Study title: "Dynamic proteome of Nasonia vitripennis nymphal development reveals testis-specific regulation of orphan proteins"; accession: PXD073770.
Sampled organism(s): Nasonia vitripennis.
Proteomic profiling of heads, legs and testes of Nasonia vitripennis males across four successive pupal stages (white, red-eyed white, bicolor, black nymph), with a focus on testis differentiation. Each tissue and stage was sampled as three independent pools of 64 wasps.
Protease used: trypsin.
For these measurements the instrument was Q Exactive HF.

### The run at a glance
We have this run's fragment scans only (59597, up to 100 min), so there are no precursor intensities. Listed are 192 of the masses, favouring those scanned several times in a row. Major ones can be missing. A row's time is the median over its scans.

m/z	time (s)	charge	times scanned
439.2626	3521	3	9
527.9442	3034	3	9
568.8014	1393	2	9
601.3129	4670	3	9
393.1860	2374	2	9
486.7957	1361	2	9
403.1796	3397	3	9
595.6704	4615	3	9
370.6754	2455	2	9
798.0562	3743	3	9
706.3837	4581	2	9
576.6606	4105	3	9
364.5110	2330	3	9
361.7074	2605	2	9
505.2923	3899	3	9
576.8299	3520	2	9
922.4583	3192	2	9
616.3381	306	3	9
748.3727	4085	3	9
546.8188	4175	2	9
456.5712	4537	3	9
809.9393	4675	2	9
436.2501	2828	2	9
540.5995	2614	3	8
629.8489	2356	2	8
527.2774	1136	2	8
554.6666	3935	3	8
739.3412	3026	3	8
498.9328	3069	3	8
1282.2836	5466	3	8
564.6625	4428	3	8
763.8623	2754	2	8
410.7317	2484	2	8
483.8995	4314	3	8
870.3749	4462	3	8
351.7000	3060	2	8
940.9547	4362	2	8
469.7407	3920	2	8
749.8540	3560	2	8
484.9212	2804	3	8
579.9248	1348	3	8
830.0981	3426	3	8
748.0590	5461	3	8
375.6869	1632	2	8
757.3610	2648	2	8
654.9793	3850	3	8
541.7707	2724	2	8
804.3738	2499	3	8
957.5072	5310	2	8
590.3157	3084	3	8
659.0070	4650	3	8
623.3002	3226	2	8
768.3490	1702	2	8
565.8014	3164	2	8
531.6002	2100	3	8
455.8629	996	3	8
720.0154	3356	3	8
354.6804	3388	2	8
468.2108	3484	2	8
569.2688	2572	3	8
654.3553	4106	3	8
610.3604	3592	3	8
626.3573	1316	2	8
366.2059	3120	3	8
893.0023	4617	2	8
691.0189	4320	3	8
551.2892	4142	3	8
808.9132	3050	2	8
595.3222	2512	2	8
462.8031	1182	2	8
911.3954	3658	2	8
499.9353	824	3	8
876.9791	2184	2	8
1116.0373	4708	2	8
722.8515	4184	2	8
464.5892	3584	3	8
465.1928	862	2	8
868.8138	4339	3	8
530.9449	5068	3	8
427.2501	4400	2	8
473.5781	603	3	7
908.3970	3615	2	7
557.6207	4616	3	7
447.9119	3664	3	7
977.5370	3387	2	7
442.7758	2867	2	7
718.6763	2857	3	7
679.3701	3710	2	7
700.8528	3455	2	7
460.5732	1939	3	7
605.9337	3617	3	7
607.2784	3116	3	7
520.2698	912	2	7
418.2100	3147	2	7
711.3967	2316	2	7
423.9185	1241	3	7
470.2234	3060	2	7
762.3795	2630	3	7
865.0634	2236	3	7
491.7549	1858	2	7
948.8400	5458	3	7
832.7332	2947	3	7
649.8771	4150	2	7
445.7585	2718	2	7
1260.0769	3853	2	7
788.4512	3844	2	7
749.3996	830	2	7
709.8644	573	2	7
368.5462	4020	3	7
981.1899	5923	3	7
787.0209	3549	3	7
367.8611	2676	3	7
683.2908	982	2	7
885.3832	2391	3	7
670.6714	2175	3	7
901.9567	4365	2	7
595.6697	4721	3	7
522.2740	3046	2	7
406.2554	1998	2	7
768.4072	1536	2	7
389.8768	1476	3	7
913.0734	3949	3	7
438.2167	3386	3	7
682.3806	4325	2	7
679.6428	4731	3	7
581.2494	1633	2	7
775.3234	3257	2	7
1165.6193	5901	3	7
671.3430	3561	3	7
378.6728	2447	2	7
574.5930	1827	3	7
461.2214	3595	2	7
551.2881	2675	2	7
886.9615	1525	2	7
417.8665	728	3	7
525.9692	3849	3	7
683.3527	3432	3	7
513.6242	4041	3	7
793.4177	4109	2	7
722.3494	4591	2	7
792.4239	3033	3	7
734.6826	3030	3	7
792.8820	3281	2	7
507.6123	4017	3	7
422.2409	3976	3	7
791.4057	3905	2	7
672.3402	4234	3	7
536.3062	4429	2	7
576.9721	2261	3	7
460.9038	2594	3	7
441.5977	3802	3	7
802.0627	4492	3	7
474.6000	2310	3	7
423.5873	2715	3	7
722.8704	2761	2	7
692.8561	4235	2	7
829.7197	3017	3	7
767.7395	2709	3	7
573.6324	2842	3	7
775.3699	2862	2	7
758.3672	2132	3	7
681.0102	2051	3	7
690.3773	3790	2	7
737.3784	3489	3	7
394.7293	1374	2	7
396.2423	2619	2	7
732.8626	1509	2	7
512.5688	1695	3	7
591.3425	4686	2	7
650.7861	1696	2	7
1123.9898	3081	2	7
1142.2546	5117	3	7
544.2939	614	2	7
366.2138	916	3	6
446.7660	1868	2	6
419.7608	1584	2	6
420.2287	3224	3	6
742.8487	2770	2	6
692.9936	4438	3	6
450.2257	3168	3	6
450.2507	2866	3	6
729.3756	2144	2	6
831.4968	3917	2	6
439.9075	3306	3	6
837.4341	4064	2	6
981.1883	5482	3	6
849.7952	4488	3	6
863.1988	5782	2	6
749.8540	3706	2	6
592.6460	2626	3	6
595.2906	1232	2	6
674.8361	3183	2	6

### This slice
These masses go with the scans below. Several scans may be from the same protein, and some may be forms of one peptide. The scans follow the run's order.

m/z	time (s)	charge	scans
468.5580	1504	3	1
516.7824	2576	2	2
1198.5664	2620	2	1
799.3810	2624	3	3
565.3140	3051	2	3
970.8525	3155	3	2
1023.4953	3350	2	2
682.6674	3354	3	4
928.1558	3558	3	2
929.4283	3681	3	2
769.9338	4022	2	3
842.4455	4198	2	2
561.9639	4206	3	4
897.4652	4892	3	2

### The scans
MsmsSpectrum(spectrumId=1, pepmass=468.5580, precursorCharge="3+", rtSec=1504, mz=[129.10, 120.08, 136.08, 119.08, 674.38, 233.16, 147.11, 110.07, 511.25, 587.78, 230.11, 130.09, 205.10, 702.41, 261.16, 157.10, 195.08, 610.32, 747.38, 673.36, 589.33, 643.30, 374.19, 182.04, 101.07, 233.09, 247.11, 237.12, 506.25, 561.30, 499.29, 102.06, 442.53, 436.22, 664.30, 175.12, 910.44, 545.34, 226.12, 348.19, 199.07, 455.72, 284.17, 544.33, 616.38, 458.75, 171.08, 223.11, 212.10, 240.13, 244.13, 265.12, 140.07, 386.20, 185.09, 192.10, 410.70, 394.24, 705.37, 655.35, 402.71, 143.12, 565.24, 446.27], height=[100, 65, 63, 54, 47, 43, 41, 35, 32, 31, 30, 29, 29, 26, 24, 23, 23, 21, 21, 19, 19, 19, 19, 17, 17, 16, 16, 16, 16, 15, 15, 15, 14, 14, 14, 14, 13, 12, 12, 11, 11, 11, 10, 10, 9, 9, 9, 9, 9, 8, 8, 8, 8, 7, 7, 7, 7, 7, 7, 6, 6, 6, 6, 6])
Possible peptides:
- TQYTYHVYSNK	0.99
Protein: Apolipophorins (100120378, A0A7M7G5E8)
Peak labels: [(101.07, "imm Q"), (110.07, "imm H"), (129.10, "y1-18"), (130.09, "y1-17"), (136.08, "imm Y"), (147.11, "y1"), (212.10, "b2-18"), (230.11, "b2"), (244.13, "y2-17"), (261.16, "y2"), (348.19, "y3"), (374.19, "y6^2"), (455.72, "y7^2"), (506.25, "y8^2"), (511.25, "y4"), (565.24, "internal YTYH"), (587.78, "y9^2"), (610.32, "y5"), (643.30, "y10-17^2"), (747.38, "y6"), (910.44, "y7")]

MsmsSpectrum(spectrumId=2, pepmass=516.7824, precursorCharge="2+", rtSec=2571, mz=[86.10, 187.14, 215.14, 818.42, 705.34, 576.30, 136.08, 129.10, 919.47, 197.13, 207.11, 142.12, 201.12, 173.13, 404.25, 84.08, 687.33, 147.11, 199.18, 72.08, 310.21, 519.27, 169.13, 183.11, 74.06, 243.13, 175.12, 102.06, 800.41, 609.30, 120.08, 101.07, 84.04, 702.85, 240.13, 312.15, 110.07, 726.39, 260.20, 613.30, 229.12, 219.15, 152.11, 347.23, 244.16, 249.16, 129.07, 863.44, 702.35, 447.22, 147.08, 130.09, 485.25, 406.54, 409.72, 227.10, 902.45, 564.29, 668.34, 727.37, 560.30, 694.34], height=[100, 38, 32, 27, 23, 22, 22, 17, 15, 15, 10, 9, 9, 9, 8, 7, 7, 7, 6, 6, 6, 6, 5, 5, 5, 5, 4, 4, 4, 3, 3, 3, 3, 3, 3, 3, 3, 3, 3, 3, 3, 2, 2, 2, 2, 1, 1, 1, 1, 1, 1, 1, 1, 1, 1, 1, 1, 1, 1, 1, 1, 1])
Possible peptides:
- ITLEGN(+0.98)GSLK	0.99
Protein: Apolipophorins (100120378, A0A7M7G5E8)
Peak labels: [(74.06, "imm T"), (84.04, "imm E-18"), (84.08, "imm K-17"), (86.10, "imm L/I"), (102.06, "imm E"), (129.10, "y1-18"), (130.09, "y1-17"), (147.11, "y1"), (173.13, "internal SL-28"), (183.11, "internal SL-18"), (187.14, "a2"), (197.13, "b2-18"), (201.12, "internal SL"), (215.14, "b2"), (243.13, "internal LE"), (260.20, "y2"), (310.21, "b3-18"), (347.23, "y3"), (404.25, "y4"), (409.72, "y8^2"), (519.27, "y5"), (576.30, "y6"), (687.33, "y7-18"), (705.34, "y7"), (800.41, "y8-18"), (818.42, "y8"), (919.47, "y9")]

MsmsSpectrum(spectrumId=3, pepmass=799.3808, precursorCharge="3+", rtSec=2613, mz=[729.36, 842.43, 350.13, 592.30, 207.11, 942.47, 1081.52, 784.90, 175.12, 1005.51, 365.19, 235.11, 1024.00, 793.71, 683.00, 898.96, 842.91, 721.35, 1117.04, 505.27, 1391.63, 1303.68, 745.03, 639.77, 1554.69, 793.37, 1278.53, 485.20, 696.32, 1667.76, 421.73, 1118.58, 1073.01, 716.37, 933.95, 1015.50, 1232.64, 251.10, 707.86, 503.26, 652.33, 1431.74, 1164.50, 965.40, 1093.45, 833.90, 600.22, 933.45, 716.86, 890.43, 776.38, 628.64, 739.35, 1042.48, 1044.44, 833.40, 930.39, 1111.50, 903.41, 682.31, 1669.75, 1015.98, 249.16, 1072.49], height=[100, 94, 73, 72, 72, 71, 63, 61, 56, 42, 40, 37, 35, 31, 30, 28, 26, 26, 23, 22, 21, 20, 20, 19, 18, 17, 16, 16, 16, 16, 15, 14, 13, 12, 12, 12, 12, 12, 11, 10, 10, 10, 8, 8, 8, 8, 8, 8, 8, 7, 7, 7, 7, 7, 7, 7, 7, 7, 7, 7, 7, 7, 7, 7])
Possible peptides:
- YADYSLDHQANLYLHSSKDR	0.99
Protein: Apolipophorins (100120378, A0A7M7G5E8)
Peak labels: [(175.12, "y1"), (207.11, "a2"), (235.11, "b2"), (251.10, "internal YS"), (350.13, "b3"), (365.19, "y6^2"), (421.73, "y7^2"), (503.26, "y8^2"), (505.27, "y4"), (592.30, "y5"), (600.22, "b5"), (639.77, "b11^2"), (683.00, "y17^3"), (696.32, "b12^2"), (707.86, "y12-17^2"), (716.37, "y12^2"), (721.35, "y18^3"), (729.36, "y6"), (745.03, "y19^3"), (776.38, "y13-17^2"), (784.90, "y13^2"), (793.37, "precursor-18^3"), (793.71, "precursor-17^3"), (833.40, "y14-18^2"), (833.90, "y14-17^2"), (890.43, "y15-17^2"), (898.96, "y15^2"), (933.45, "y16-18^2"), (933.95, "y16-17^2"), (942.47, "y16^2"), (965.40, "b8"), (1005.51, "y8"), (1015.50, "y17-17^2"), (1024.00, "y17^2"), (1073.01, "y18-17^2"), (1081.52, "y18^2"), (1093.45, "b9"), (1111.50, "b19^2"), (1117.04, "y19^2"), (1164.50, "b10"), (1232.64, "y10"), (1278.53, "b11"), (1303.68, "y11"), (1391.63, "b12"), (1431.74, "y12"), (1554.69, "b13"), (1667.76, "b14")]

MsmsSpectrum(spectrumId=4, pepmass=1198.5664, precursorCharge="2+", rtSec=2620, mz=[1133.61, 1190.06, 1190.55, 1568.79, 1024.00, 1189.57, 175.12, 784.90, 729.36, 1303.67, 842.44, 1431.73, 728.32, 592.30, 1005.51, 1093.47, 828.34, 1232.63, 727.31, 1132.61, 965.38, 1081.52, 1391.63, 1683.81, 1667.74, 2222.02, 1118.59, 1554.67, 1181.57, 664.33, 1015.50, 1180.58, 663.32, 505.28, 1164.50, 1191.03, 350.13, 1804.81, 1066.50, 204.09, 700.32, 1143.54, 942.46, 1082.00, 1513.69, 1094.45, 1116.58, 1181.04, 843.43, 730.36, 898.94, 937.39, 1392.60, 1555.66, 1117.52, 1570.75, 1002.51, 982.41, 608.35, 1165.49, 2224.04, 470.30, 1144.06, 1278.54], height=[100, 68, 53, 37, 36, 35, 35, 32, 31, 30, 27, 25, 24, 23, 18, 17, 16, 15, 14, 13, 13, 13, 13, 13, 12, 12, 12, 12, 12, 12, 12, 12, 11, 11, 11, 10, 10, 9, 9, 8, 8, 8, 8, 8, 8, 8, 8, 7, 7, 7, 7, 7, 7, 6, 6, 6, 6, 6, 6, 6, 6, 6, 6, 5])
The same neutral mass as scan 3, in a different charge state and at about the same time. Shared peaks include that scan's y10, y11, y12, y13^2, y15^2, y16^2, y17^2 and y18^2.
Possible peptides:
- YADYSLDHQANLYLHSSKDR	0.99
Protein: Apolipophorins (100120378, A0A7M7G5E8)
Peak labels: [(175.12, "y1"), (350.13, "b3"), (505.28, "y4"), (592.30, "y5"), (729.36, "y6"), (784.90, "y13^2"), (828.34, "b7"), (842.44, "y7"), (898.94, "y15^2"), (942.46, "y16^2"), (965.38, "b8"), (1005.51, "y8"), (1015.50, "y17-17^2"), (1024.00, "y17^2"), (1081.52, "y18^2"), (1093.47, "b9"), (1118.59, "y9"), (1164.50, "b10"), (1189.57, "precursor-18^2"), (1190.06, "precursor-17^2"), (1232.63, "y10"), (1278.54, "b11"), (1303.67, "y11"), (1391.63, "b12"), (1431.73, "y12"), (1554.67, "b13"), (1568.79, "y13"), (1667.74, "b14"), (1683.81, "y14"), (1804.81, "b15"), (2222.02, "b19")]

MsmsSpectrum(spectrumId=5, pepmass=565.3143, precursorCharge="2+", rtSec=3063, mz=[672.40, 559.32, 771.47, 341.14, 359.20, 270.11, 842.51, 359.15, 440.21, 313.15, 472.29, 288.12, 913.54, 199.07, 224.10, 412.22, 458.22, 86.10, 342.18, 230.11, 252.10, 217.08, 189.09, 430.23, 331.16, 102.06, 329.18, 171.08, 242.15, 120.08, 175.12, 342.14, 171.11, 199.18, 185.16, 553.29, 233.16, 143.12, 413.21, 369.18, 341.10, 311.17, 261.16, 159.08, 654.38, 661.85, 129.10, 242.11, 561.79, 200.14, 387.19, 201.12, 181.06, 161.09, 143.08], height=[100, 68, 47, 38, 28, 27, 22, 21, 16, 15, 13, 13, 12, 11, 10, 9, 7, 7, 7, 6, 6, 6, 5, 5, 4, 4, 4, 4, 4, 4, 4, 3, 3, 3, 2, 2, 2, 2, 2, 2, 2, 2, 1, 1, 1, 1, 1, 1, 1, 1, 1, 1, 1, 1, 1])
Possible peptides:
- ESAAVLSLPSR	0.99
Protein: Apolipophorins (100120378, A0A7M7G5E8)
Peak labels: [(86.10, "imm L/I"), (102.06, "a1"), (143.08, "internal AA"), (143.12, "internal AV-28"), (159.08, "internal SA"), (171.11, "internal AV"), (175.12, "y1"), (189.09, "a2"), (199.07, "b2-18"), (201.12, "internal LS"), (217.08, "b2"), (230.11, "internal SAA"), (242.15, "internal AAV"), (270.11, "b3-18"), (288.12, "b3"), (329.18, "internal SAAV"), (331.16, "a4"), (341.14, "b4-18"), (342.18, "y3-17"), (359.15, "b4"), (359.20, "y3"), (430.23, "a5"), (440.21, "b5-18"), (458.22, "b5"), (472.29, "y4"), (553.29, "b6-18"), (559.32, "y5"), (672.40, "y6"), (771.47, "y7"), (842.51, "y8"), (913.54, "y9")]

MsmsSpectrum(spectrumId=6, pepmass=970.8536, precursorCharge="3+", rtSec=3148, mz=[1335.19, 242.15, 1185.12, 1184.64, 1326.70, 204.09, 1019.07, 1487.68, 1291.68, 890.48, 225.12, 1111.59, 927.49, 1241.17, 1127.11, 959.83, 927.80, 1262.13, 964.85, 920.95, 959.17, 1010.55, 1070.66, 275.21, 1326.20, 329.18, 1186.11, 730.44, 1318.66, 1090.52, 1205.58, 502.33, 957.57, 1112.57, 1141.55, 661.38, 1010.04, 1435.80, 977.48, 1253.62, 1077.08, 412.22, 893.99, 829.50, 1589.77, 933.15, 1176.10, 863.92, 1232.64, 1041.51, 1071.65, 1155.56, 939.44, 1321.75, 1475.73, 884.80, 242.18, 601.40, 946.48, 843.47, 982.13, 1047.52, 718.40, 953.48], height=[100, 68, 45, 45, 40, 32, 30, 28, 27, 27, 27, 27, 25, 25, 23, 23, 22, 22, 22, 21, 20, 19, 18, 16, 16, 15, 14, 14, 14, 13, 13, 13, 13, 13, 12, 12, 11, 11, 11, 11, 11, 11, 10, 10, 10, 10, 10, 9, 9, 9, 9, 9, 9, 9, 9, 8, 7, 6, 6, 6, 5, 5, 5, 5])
Possible peptides:
- LQSTLDTDHLTHLNHNLQVEVNLKK	0.99
Protein: Apolipophorins (100120378, A0A7M7G5E8)
Peak labels: [(225.12, "b2-17"), (242.15, "b2"), (275.21, "y2"), (329.18, "b3"), (412.22, "b4-18"), (502.33, "y4"), (601.40, "y5"), (661.38, "y11^2"), (718.40, "y12^2"), (730.44, "y6"), (829.50, "y7"), (843.47, "y14^2"), (863.92, "b15^2"), (893.99, "y15^2"), (920.95, "b16^2"), (933.15, "y24^3"), (957.57, "y8"), (964.85, "precursor-18^3"), (977.48, "b17^2"), (1010.04, "y17-18^2"), (1010.55, "y17-17^2"), (1019.07, "y17^2"), (1041.51, "b18^2"), (1070.66, "y9"), (1127.11, "y19^2"), (1155.56, "b20^2"), (1176.10, "y20-17^2"), (1184.64, "y20^2"), (1232.64, "y21-17^2"), (1241.17, "y21^2"), (1253.62, "b22-17^2"), (1262.13, "b22^2"), (1291.68, "y22^2"), (1318.66, "b23^2"), (1321.75, "y11"), (1326.20, "y23-18^2"), (1326.70, "y23-17^2"), (1335.19, "y23^2"), (1435.80, "y12"), (1475.73, "b13"), (1589.77, "b14")]

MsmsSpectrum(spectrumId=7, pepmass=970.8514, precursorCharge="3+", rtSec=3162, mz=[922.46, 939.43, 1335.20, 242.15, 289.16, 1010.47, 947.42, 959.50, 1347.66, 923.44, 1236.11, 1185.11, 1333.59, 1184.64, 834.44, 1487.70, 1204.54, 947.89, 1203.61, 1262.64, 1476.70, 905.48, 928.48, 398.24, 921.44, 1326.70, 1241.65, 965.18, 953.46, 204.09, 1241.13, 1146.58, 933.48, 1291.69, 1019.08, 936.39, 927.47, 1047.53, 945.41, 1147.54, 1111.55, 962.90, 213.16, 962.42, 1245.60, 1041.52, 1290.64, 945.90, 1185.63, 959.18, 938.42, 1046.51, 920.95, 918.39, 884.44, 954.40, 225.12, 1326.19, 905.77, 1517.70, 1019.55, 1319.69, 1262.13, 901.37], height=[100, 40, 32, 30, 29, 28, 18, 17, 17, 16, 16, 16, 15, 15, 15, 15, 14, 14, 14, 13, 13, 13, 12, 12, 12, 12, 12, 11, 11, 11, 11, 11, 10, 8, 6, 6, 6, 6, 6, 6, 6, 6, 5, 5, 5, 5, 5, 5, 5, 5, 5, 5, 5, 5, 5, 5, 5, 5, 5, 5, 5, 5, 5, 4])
The same precursor as scan 6 and at about the same time. Recurring here: that scan's b2, b16^2, b18^2, b22^2, y17^2, y20^2, y22^2 and y23^2.
Possible peptides:
- LQSTLDTDHLTHLNHNLQVEVNLKK	0.90
Protein: Apolipophorins (100120378, A0A7M7G5E8)
Peak labels: [(225.12, "b2-17"), (242.15, "b2"), (920.95, "b16^2"), (965.18, "precursor-17^3"), (1019.08, "y17^2"), (1041.52, "b18^2"), (1146.58, "b20-18^2"), (1184.64, "y20^2"), (1262.13, "b22^2"), (1262.64, "b22^2 iso1"), (1291.69, "y22^2"), (1326.19, "y23-18^2"), (1326.70, "y23-17^2"), (1335.20, "y23^2")]

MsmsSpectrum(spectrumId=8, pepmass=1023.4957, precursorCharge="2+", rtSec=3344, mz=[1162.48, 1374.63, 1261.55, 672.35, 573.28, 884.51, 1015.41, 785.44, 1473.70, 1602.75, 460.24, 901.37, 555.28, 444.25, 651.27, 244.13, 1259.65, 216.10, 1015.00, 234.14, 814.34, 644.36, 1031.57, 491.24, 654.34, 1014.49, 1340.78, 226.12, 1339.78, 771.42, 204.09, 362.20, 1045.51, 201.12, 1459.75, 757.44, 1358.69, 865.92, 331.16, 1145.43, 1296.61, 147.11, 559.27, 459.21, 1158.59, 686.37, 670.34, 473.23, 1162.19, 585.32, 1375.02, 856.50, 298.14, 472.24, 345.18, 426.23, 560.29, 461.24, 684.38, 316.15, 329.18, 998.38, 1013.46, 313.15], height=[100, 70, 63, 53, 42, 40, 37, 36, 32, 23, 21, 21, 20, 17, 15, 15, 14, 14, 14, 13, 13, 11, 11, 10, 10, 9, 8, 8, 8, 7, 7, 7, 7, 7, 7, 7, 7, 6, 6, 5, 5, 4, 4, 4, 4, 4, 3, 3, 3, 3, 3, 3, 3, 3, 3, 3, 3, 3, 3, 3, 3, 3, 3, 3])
Possible peptides:
- LSDKEVLVFNSYC(+57.02)EQSK	0.99
Protein: Apolipophorins (100120378, A0A7M7G5E8)
Peak labels: [(147.11, "y1"), (201.12, "b2"), (216.10, "internal QS"), (234.14, "y2"), (244.13, "internal DK"), (298.14, "b3-18"), (313.15, "internal SDK-18"), (316.15, "b3"), (331.16, "internal SDK"), (345.18, "y3-17"), (362.20, "y3"), (426.23, "b4-18"), (444.25, "b4"), (472.24, "internal DKEV"), (473.23, "y4-18"), (491.24, "y4"), (555.28, "b5-18"), (573.28, "b5"), (651.27, "y5"), (654.34, "b6-18"), (672.35, "b6"), (757.44, "a7"), (785.44, "b7"), (814.34, "y6"), (865.92, "y14^2"), (884.51, "b8"), (901.37, "y7"), (998.38, "y8-17"), (1014.49, "precursor-18^2"), (1015.41, "y8"), (1031.57, "b9"), (1162.48, "y9"), (1261.55, "y10"), (1374.63, "y11"), (1473.70, "y12"), (1602.75, "y13")]

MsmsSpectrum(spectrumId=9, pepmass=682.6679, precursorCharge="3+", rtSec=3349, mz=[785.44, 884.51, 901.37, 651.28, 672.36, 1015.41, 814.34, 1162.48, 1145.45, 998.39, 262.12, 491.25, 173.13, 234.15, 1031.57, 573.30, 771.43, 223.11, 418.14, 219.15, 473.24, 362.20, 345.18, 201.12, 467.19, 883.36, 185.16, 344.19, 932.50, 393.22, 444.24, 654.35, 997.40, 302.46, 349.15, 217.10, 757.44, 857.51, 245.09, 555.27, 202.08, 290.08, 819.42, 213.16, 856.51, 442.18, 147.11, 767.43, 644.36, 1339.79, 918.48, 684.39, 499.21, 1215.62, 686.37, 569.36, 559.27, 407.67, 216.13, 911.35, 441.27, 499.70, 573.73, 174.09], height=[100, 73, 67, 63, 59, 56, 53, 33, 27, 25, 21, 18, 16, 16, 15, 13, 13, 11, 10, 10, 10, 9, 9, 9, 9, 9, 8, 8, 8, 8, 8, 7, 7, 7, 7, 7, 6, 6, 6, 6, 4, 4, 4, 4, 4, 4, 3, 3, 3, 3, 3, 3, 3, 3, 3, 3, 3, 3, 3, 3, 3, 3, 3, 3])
Same neutral mass as scan 8, in a different charge state and at about the same time. Recurring here: that scan's y2, y3, y4, y5, y6, y7, y8 and y9.
Possible peptides:
- LSDKEVLVFNSYC(+57.02)EQSK	0.99
Protein: Apolipophorins (100120378, A0A7M7G5E8)
Peak labels: [(147.11, "y1"), (173.13, "a2"), (174.09, "internal NS-28"), (185.16, "internal VL-28"), (201.12, "b2"), (202.08, "internal NS"), (213.16, "internal VL"), (216.13, "y2-18"), (234.15, "y2"), (262.12, "internal FN"), (290.08, "internal C(+57.02)E"), (344.19, "y3-18"), (345.18, "y3-17"), (349.15, "internal FNS"), (362.20, "y3"), (393.22, "b7^2"), (407.67, "y6^2"), (418.14, "internal C(+57.02)EQ"), (441.27, "internal EVLV"), (442.18, "y7-18^2"), (444.24, "b4"), (473.24, "y4-18"), (491.25, "y4"), (499.21, "y8-18^2"), (499.70, "y8-17^2"), (555.27, "b5-18"), (644.36, "a6"), (651.28, "y5"), (654.35, "b6-18"), (672.36, "b6"), (757.44, "a7"), (767.43, "b7-18"), (785.44, "b7"), (814.34, "y6"), (856.51, "a8"), (883.36, "y7-18"), (884.51, "b8"), (901.37, "y7"), (997.40, "y8-18"), (998.39, "y8-17"), (1015.41, "y8"), (1031.57, "b9"), (1145.45, "y9-17"), (1162.48, "y9"), (1215.62, "b11-17")]

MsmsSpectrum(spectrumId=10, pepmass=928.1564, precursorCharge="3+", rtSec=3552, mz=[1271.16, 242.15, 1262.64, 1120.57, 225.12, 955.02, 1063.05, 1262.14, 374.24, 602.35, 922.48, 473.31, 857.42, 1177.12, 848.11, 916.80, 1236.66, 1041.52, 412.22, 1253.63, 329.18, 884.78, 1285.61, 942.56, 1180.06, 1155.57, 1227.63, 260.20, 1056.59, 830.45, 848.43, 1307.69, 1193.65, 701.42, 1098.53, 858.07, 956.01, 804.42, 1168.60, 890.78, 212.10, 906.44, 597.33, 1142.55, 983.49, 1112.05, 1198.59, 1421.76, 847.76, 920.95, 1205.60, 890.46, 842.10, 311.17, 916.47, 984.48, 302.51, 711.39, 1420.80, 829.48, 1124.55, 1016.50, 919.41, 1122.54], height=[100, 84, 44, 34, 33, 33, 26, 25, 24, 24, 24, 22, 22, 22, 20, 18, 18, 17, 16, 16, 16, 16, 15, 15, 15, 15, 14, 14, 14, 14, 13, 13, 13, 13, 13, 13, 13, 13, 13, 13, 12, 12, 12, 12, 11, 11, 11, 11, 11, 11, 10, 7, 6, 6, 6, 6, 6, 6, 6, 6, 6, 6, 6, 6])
Compared with scan 7, the neutral mass is about 128.09 Da lighter. Shared peaks include that scan's b2, b16^2, b18^2 and b22^2. Moved by the same mass, divided by the ion's charge: scan 7's y17^2 to 955.02 (y16^2 here), y22^2 to 1227.63 (y21^2 here), y23^2 to 1271.16 (y22^2 here).
Possible peptides:
- LQSTLDTDHLTHLNHNLQVEVNLK	0.99
Protein: Apolipophorins (100120378, A0A7M7G5E8)
Peak labels: [(225.12, "b2-17"), (242.15, "b2"), (260.20, "y2"), (311.17, "b3-18"), (329.18, "b3"), (374.24, "y3"), (412.22, "b4-18"), (473.31, "y4"), (597.33, "y10^2"), (602.35, "y5"), (701.42, "y6"), (829.48, "y7"), (890.46, "y23^3"), (920.95, "b16^2"), (922.48, "precursor-17^3"), (942.56, "y8"), (955.02, "y16^2"), (1041.52, "b18^2"), (1056.59, "y9"), (1063.05, "y18^2"), (1112.05, "y19-17^2"), (1120.57, "y19^2"), (1124.55, "b10"), (1155.57, "b20^2"), (1168.60, "y20-17^2"), (1177.12, "y20^2"), (1193.65, "y10"), (1227.63, "y21^2"), (1253.63, "b22-17^2"), (1262.14, "b22^2"), (1262.64, "y22-17^2"), (1271.16, "y22^2"), (1307.69, "y11"), (1420.80, "y12")]

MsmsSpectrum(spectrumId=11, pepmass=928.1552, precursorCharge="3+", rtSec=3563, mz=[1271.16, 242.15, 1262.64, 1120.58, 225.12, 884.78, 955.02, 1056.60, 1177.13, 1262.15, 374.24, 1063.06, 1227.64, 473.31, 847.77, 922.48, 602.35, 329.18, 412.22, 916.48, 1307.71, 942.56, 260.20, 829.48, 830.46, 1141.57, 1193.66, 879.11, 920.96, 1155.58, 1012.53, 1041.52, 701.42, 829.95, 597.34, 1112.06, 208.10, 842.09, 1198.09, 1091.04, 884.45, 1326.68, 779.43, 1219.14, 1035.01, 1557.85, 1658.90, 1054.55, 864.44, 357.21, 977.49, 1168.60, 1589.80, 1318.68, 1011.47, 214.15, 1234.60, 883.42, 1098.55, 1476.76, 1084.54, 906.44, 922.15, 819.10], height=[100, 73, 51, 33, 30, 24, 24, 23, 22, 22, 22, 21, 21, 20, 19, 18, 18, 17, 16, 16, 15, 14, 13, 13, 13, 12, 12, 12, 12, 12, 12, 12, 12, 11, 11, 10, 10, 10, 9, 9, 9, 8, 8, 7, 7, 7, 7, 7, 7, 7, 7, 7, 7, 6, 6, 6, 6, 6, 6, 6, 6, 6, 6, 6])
The same precursor as scan 10 and at about the same time. The peaks in common include scan 10's y10^2, y11, y16^2, y18^2, y19^2, y20^2, y21^2 and y22^2.
Possible peptides:
- LQSTLDTDHLTHLNHNLQVEVNLK	0.99
Protein: Apolipophorins (100120378, A0A7M7G5E8)
Peak labels: [(214.15, "a2"), (225.12, "b2-17"), (242.15, "b2"), (260.20, "y2"), (329.18, "b3"), (357.21, "y3-17"), (374.24, "y3"), (412.22, "b4-18"), (473.31, "y4"), (597.34, "y10^2"), (602.35, "y5"), (701.42, "y6"), (779.43, "y13^2"), (829.48, "y7"), (829.95, "y14^2"), (847.77, "y22^3"), (920.96, "b16^2"), (922.15, "precursor-18^3"), (922.48, "precursor-17^3"), (942.56, "y8"), (955.02, "y16^2"), (977.49, "b17^2"), (1011.47, "b9"), (1012.53, "y17^2"), (1041.52, "b18^2"), (1054.55, "y18-17^2"), (1056.60, "y9"), (1063.06, "y18^2"), (1091.04, "b19^2"), (1112.06, "y19-17^2"), (1120.58, "y19^2"), (1155.58, "b20^2"), (1168.60, "y20-17^2"), (1177.13, "y20^2"), (1193.66, "y10"), (1219.14, "y21-17^2"), (1227.64, "y21^2"), (1262.15, "b22^2"), (1262.64, "y22-17^2"), (1271.16, "y22^2"), (1307.71, "y11"), (1318.68, "b23^2"), (1326.68, "y23-17^2"), (1557.85, "y13"), (1589.80, "b14"), (1658.90, "y14")]

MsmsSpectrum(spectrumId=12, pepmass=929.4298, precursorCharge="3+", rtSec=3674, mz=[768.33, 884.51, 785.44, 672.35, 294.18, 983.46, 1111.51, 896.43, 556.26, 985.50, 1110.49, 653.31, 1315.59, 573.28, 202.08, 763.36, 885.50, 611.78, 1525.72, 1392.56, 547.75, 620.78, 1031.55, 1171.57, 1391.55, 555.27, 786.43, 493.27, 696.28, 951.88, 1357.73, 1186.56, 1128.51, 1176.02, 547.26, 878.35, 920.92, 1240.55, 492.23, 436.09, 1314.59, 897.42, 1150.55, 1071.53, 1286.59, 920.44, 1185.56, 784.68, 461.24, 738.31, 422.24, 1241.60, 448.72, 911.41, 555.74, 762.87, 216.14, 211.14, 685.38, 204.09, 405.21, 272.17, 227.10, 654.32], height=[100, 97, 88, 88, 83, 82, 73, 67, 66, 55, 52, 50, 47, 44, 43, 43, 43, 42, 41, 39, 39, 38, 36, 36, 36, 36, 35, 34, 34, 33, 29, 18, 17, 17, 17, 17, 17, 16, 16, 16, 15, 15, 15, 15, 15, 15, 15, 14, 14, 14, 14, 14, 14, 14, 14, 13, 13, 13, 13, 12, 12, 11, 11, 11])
Relative to scan 9, the neutral mass is about 740.29 Da heavier. Recurring here: that scan's b6, b7 and b8. Shifted by that mass: scan 9's y5 to 1391.55 (y11 here).
Possible peptides:
- LSDKEVLVFNSYC(+47.98)EQSKDC(+57.02)AQFK	0.90
Protein: Apolipophorins (100120378, A0A7M7G5E8)
Peak labels: [(202.08, "internal NS"), (216.14, "internal SK"), (294.18, "y2"), (405.21, "y3-17"), (422.24, "y3"), (448.72, "y7^2"), (492.23, "y8^2"), (493.27, "y4"), (547.26, "y9-18^2"), (547.75, "y9-17^2"), (556.26, "y9^2"), (573.28, "b5"), (611.78, "y10-18^2"), (620.78, "y10^2"), (653.31, "y5"), (672.35, "b6"), (696.28, "y11^2"), (768.33, "y6"), (785.44, "b7"), (878.35, "y14^2"), (884.51, "b8"), (896.43, "y7"), (951.88, "y15^2"), (983.46, "y8"), (1111.51, "y9"), (1240.55, "y10"), (1391.55, "y11"), (1392.56, "y11 iso1")]

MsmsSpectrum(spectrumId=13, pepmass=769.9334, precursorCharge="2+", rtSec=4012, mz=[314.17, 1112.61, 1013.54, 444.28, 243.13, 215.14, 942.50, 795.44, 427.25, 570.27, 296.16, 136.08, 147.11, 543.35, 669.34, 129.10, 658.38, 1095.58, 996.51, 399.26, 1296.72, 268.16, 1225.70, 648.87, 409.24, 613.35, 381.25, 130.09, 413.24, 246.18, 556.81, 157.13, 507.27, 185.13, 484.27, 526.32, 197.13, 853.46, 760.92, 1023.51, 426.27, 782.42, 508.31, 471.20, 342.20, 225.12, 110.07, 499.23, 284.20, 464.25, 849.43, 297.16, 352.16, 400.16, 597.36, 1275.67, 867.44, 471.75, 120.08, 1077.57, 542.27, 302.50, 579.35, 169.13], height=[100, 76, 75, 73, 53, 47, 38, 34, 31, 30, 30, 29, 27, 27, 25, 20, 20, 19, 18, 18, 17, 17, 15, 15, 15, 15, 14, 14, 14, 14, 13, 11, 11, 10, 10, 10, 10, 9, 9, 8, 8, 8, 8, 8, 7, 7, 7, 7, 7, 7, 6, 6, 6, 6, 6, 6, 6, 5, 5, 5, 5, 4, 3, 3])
Possible peptides:
- ELAIVAFHDVPTVK	0.99
Protein: Apolipophorins (100120378, A0A7M7G5E8)
Peak labels: [(110.07, "imm H"), (120.08, "imm F"), (129.10, "y1-18"), (130.09, "y1-17"), (147.11, "y1"), (157.13, "internal LA-28"), (169.13, "internal VP-28"), (185.13, "internal LA"), (197.13, "internal VP"), (215.14, "a2"), (225.12, "b2-18"), (243.13, "b2"), (246.18, "y2"), (284.20, "internal AIV"), (296.16, "b3-18"), (314.17, "b3"), (352.16, "internal HDV"), (399.26, "a4"), (400.16, "internal FHD"), (409.24, "b4-18"), (426.27, "y4-18"), (427.25, "b4"), (444.28, "y4"), (471.20, "internal AFHD"), (471.75, "y8^2"), (499.23, "internal FHDV"), (507.27, "y9^2"), (508.31, "b5-18"), (526.32, "b5"), (543.35, "y5"), (556.81, "y10^2"), (579.35, "b6-18"), (597.36, "b6"), (613.35, "y11^2"), (648.87, "y12^2"), (658.38, "y6"), (760.92, "precursor-18^2"), (795.44, "y7"), (942.50, "y8"), (996.51, "b9"), (1013.54, "y9"), (1077.57, "b10-18"), (1095.58, "b10"), (1112.61, "y10"), (1225.70, "y11"), (1275.67, "b12-18"), (1296.72, "y12")]

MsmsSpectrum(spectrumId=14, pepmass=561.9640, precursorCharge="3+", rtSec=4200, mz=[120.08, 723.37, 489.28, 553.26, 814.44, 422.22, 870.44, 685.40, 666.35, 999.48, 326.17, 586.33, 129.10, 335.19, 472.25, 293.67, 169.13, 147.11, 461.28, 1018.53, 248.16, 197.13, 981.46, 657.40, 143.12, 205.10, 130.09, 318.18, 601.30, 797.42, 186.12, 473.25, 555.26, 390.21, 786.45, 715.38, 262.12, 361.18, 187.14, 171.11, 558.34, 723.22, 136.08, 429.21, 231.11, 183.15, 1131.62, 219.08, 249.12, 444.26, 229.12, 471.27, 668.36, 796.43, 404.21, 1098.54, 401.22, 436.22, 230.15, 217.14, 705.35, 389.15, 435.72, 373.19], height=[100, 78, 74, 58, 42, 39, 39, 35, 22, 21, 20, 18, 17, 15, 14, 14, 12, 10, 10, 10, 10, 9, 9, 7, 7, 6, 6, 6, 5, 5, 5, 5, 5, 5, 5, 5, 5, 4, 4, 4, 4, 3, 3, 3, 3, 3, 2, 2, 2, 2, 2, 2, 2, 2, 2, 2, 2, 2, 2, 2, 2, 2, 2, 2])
Possible peptides:
- KFNVPVEFGLMSSTK	0.99
Protein: Apolipophorins (100120378, A0A7M7G5E8)
Peak labels: [(120.08, "imm F"), (129.10, "y1-18"), (130.09, "y1-17"), (143.12, "internal GL-28"), (147.11, "y1"), (169.13, "internal VP-28"), (171.11, "internal GL"), (197.13, "internal VP"), (205.10, "internal FG"), (219.08, "internal MS"), (229.12, "internal VE"), (230.15, "y2-18"), (248.16, "y2"), (262.12, "internal FN"), (293.67, "b5^2"), (318.18, "internal FGL"), (326.17, "internal PVE"), (335.19, "y3"), (361.18, "internal FNV"), (373.19, "b3-17"), (390.21, "b3"), (404.21, "y4-18"), (422.22, "y4"), (435.72, "y8^2"), (461.28, "a4"), (471.27, "b4-18"), (472.25, "b4-17"), (489.28, "b4"), (553.26, "y5"), (558.34, "a5"), (586.33, "b5"), (657.40, "a6"), (666.35, "y6"), (685.40, "b6"), (705.35, "y7-18"), (723.37, "y7"), (786.45, "a7"), (796.43, "b7-18"), (797.42, "b7-17"), (814.44, "b7"), (870.44, "y8"), (981.46, "y9-18"), (999.48, "y9"), (1018.53, "b9"), (1098.54, "y10"), (1131.62, "b10")]

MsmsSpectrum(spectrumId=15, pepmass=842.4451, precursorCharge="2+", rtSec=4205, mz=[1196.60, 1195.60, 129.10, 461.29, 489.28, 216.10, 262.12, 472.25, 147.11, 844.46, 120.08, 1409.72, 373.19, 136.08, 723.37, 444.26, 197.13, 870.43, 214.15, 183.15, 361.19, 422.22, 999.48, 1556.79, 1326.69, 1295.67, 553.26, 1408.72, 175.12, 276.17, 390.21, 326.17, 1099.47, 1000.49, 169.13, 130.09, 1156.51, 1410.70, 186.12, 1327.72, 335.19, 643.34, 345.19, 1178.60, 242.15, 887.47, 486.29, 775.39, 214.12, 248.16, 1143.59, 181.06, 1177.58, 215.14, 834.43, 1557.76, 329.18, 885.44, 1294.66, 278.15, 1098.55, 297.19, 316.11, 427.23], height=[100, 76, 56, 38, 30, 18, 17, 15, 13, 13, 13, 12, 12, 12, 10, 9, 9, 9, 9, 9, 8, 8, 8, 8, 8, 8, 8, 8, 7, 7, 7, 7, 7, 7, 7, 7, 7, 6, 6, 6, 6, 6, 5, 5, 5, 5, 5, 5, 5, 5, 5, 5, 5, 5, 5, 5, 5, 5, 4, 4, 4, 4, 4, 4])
Same neutral mass as scan 14, in a different charge state and at about the same time. Recurring here: scan 14's y2, y3, y4, y5, y7, y8, y9 and y10.
Possible peptides:
- KFNVPVEFGLMSSTK	0.99
Protein: Apolipophorins (100120378, A0A7M7G5E8)
Peak labels: [(120.08, "imm F"), (129.10, "y1-18"), (130.09, "y1-17"), (147.11, "y1"), (248.16, "y2"), (276.17, "b2"), (326.17, "internal PVE"), (335.19, "y3"), (361.19, "internal FNV"), (373.19, "b3-17"), (390.21, "b3"), (422.22, "y4"), (461.29, "a4"), (472.25, "b4-17"), (489.28, "b4"), (553.26, "y5"), (643.34, "internal PVEFGL"), (723.37, "y7"), (870.43, "y8"), (999.48, "y9"), (1098.55, "y10"), (1177.58, "y11-18"), (1178.60, "y11-18 iso1"), (1195.60, "y11"), (1196.60, "y11 iso1"), (1294.66, "y12"), (1408.72, "y13"), (1409.72, "y13 iso1")]

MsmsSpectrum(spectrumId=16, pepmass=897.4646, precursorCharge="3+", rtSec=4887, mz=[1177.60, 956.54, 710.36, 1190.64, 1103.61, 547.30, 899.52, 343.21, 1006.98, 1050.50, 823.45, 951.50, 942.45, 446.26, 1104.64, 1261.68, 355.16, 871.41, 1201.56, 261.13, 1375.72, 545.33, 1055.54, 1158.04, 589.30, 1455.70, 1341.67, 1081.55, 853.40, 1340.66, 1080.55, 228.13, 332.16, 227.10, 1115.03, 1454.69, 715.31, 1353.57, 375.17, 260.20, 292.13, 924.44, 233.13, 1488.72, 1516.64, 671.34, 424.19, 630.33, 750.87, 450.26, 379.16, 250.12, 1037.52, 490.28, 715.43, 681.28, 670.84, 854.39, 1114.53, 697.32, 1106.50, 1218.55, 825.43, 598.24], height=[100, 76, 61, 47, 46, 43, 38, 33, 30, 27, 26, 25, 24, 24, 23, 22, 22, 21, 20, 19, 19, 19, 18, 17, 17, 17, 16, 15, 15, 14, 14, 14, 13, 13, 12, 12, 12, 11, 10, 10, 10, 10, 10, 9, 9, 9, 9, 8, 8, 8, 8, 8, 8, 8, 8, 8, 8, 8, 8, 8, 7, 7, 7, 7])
Possible peptides:
- ENDKEVGVAIM(+15.99)LNASFGPSGIVGELK	0.99
Protein: Apolipophorins (100120378, A0A7M7G5E8)
Peak labels: [(228.13, "internal GVA"), (260.20, "y2"), (292.13, "internal SFG"), (332.16, "internal AIM(+15.99)"), (375.17, "internal M(+15.99)LN"), (446.26, "y4"), (450.26, "y9^2"), (545.33, "y5"), (697.32, "b6-18"), (715.43, "y7"), (750.87, "b14^2"), (853.40, "b8-18"), (854.39, "b8-17"), (871.41, "b8"), (899.52, "y9"), (924.44, "b9-18"), (942.45, "b9"), (951.50, "y19-17^2"), (956.54, "y10"), (1037.52, "b10-18"), (1055.54, "b10"), (1103.61, "y11"), (1190.64, "y12"), (1261.68, "y13"), (1375.72, "y14")]

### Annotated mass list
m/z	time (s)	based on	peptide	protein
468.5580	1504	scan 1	TQYTYHVYSNK	Apolipophorins (A0A7M7G5E8)
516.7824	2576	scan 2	ITLEGN(+0.98)GSLK	Apolipophorins (A0A7M7G5E8)
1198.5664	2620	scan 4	YADYSLDHQANLYLHSSKDR	Apolipophorins (A0A7M7G5E8)
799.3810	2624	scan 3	YADYSLDHQANLYLHSSKDR	Apolipophorins (A0A7M7G5E8)
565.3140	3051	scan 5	ESAAVLSLPSR	Apolipophorins (A0A7M7G5E8)
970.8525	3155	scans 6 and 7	LQSTLDTDHLTHLNHNLQVEVNLKK	Apolipophorins (A0A7M7G5E8)
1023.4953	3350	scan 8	LSDKEVLVFNSYC(+57.02)EQSK	Apolipophorins (A0A7M7G5E8)
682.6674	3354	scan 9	LSDKEVLVFNSYC(+57.02)EQSK	Apolipophorins (A0A7M7G5E8)
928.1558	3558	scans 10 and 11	LQSTLDTDHLTHLNHNLQVEVNLK	Apolipophorins (A0A7M7G5E8)
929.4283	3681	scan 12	LSDKEVLVFNSYC(+47.98)EQSKDC(+57.02)AQFK	Apolipophorins (A0A7M7G5E8)
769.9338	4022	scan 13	ELAIVAFHDVPTVK	Apolipophorins (A0A7M7G5E8)
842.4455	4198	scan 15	KFNVPVEFGLMSSTK	Apolipophorins (A0A7M7G5E8)
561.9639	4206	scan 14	KFNVPVEFGLMSSTK	Apolipophorins (A0A7M7G5E8)
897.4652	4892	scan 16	ENDKEVGVAIM(+15.99)LNASFGPSGIVGELK	Apolipophorins (A0A7M7G5E8)

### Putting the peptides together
- Scans 1, 2, 3, 4, 5, 6, 7, 8, 9, 10, 11, 12, 13, 14, 15 and 16: 11 peptides of Apolipophorins (100120378, A0A7M7G5E8). These scans cover residues 1998-2007, 2027-2145 and 2147-2171 of its 3385 residues.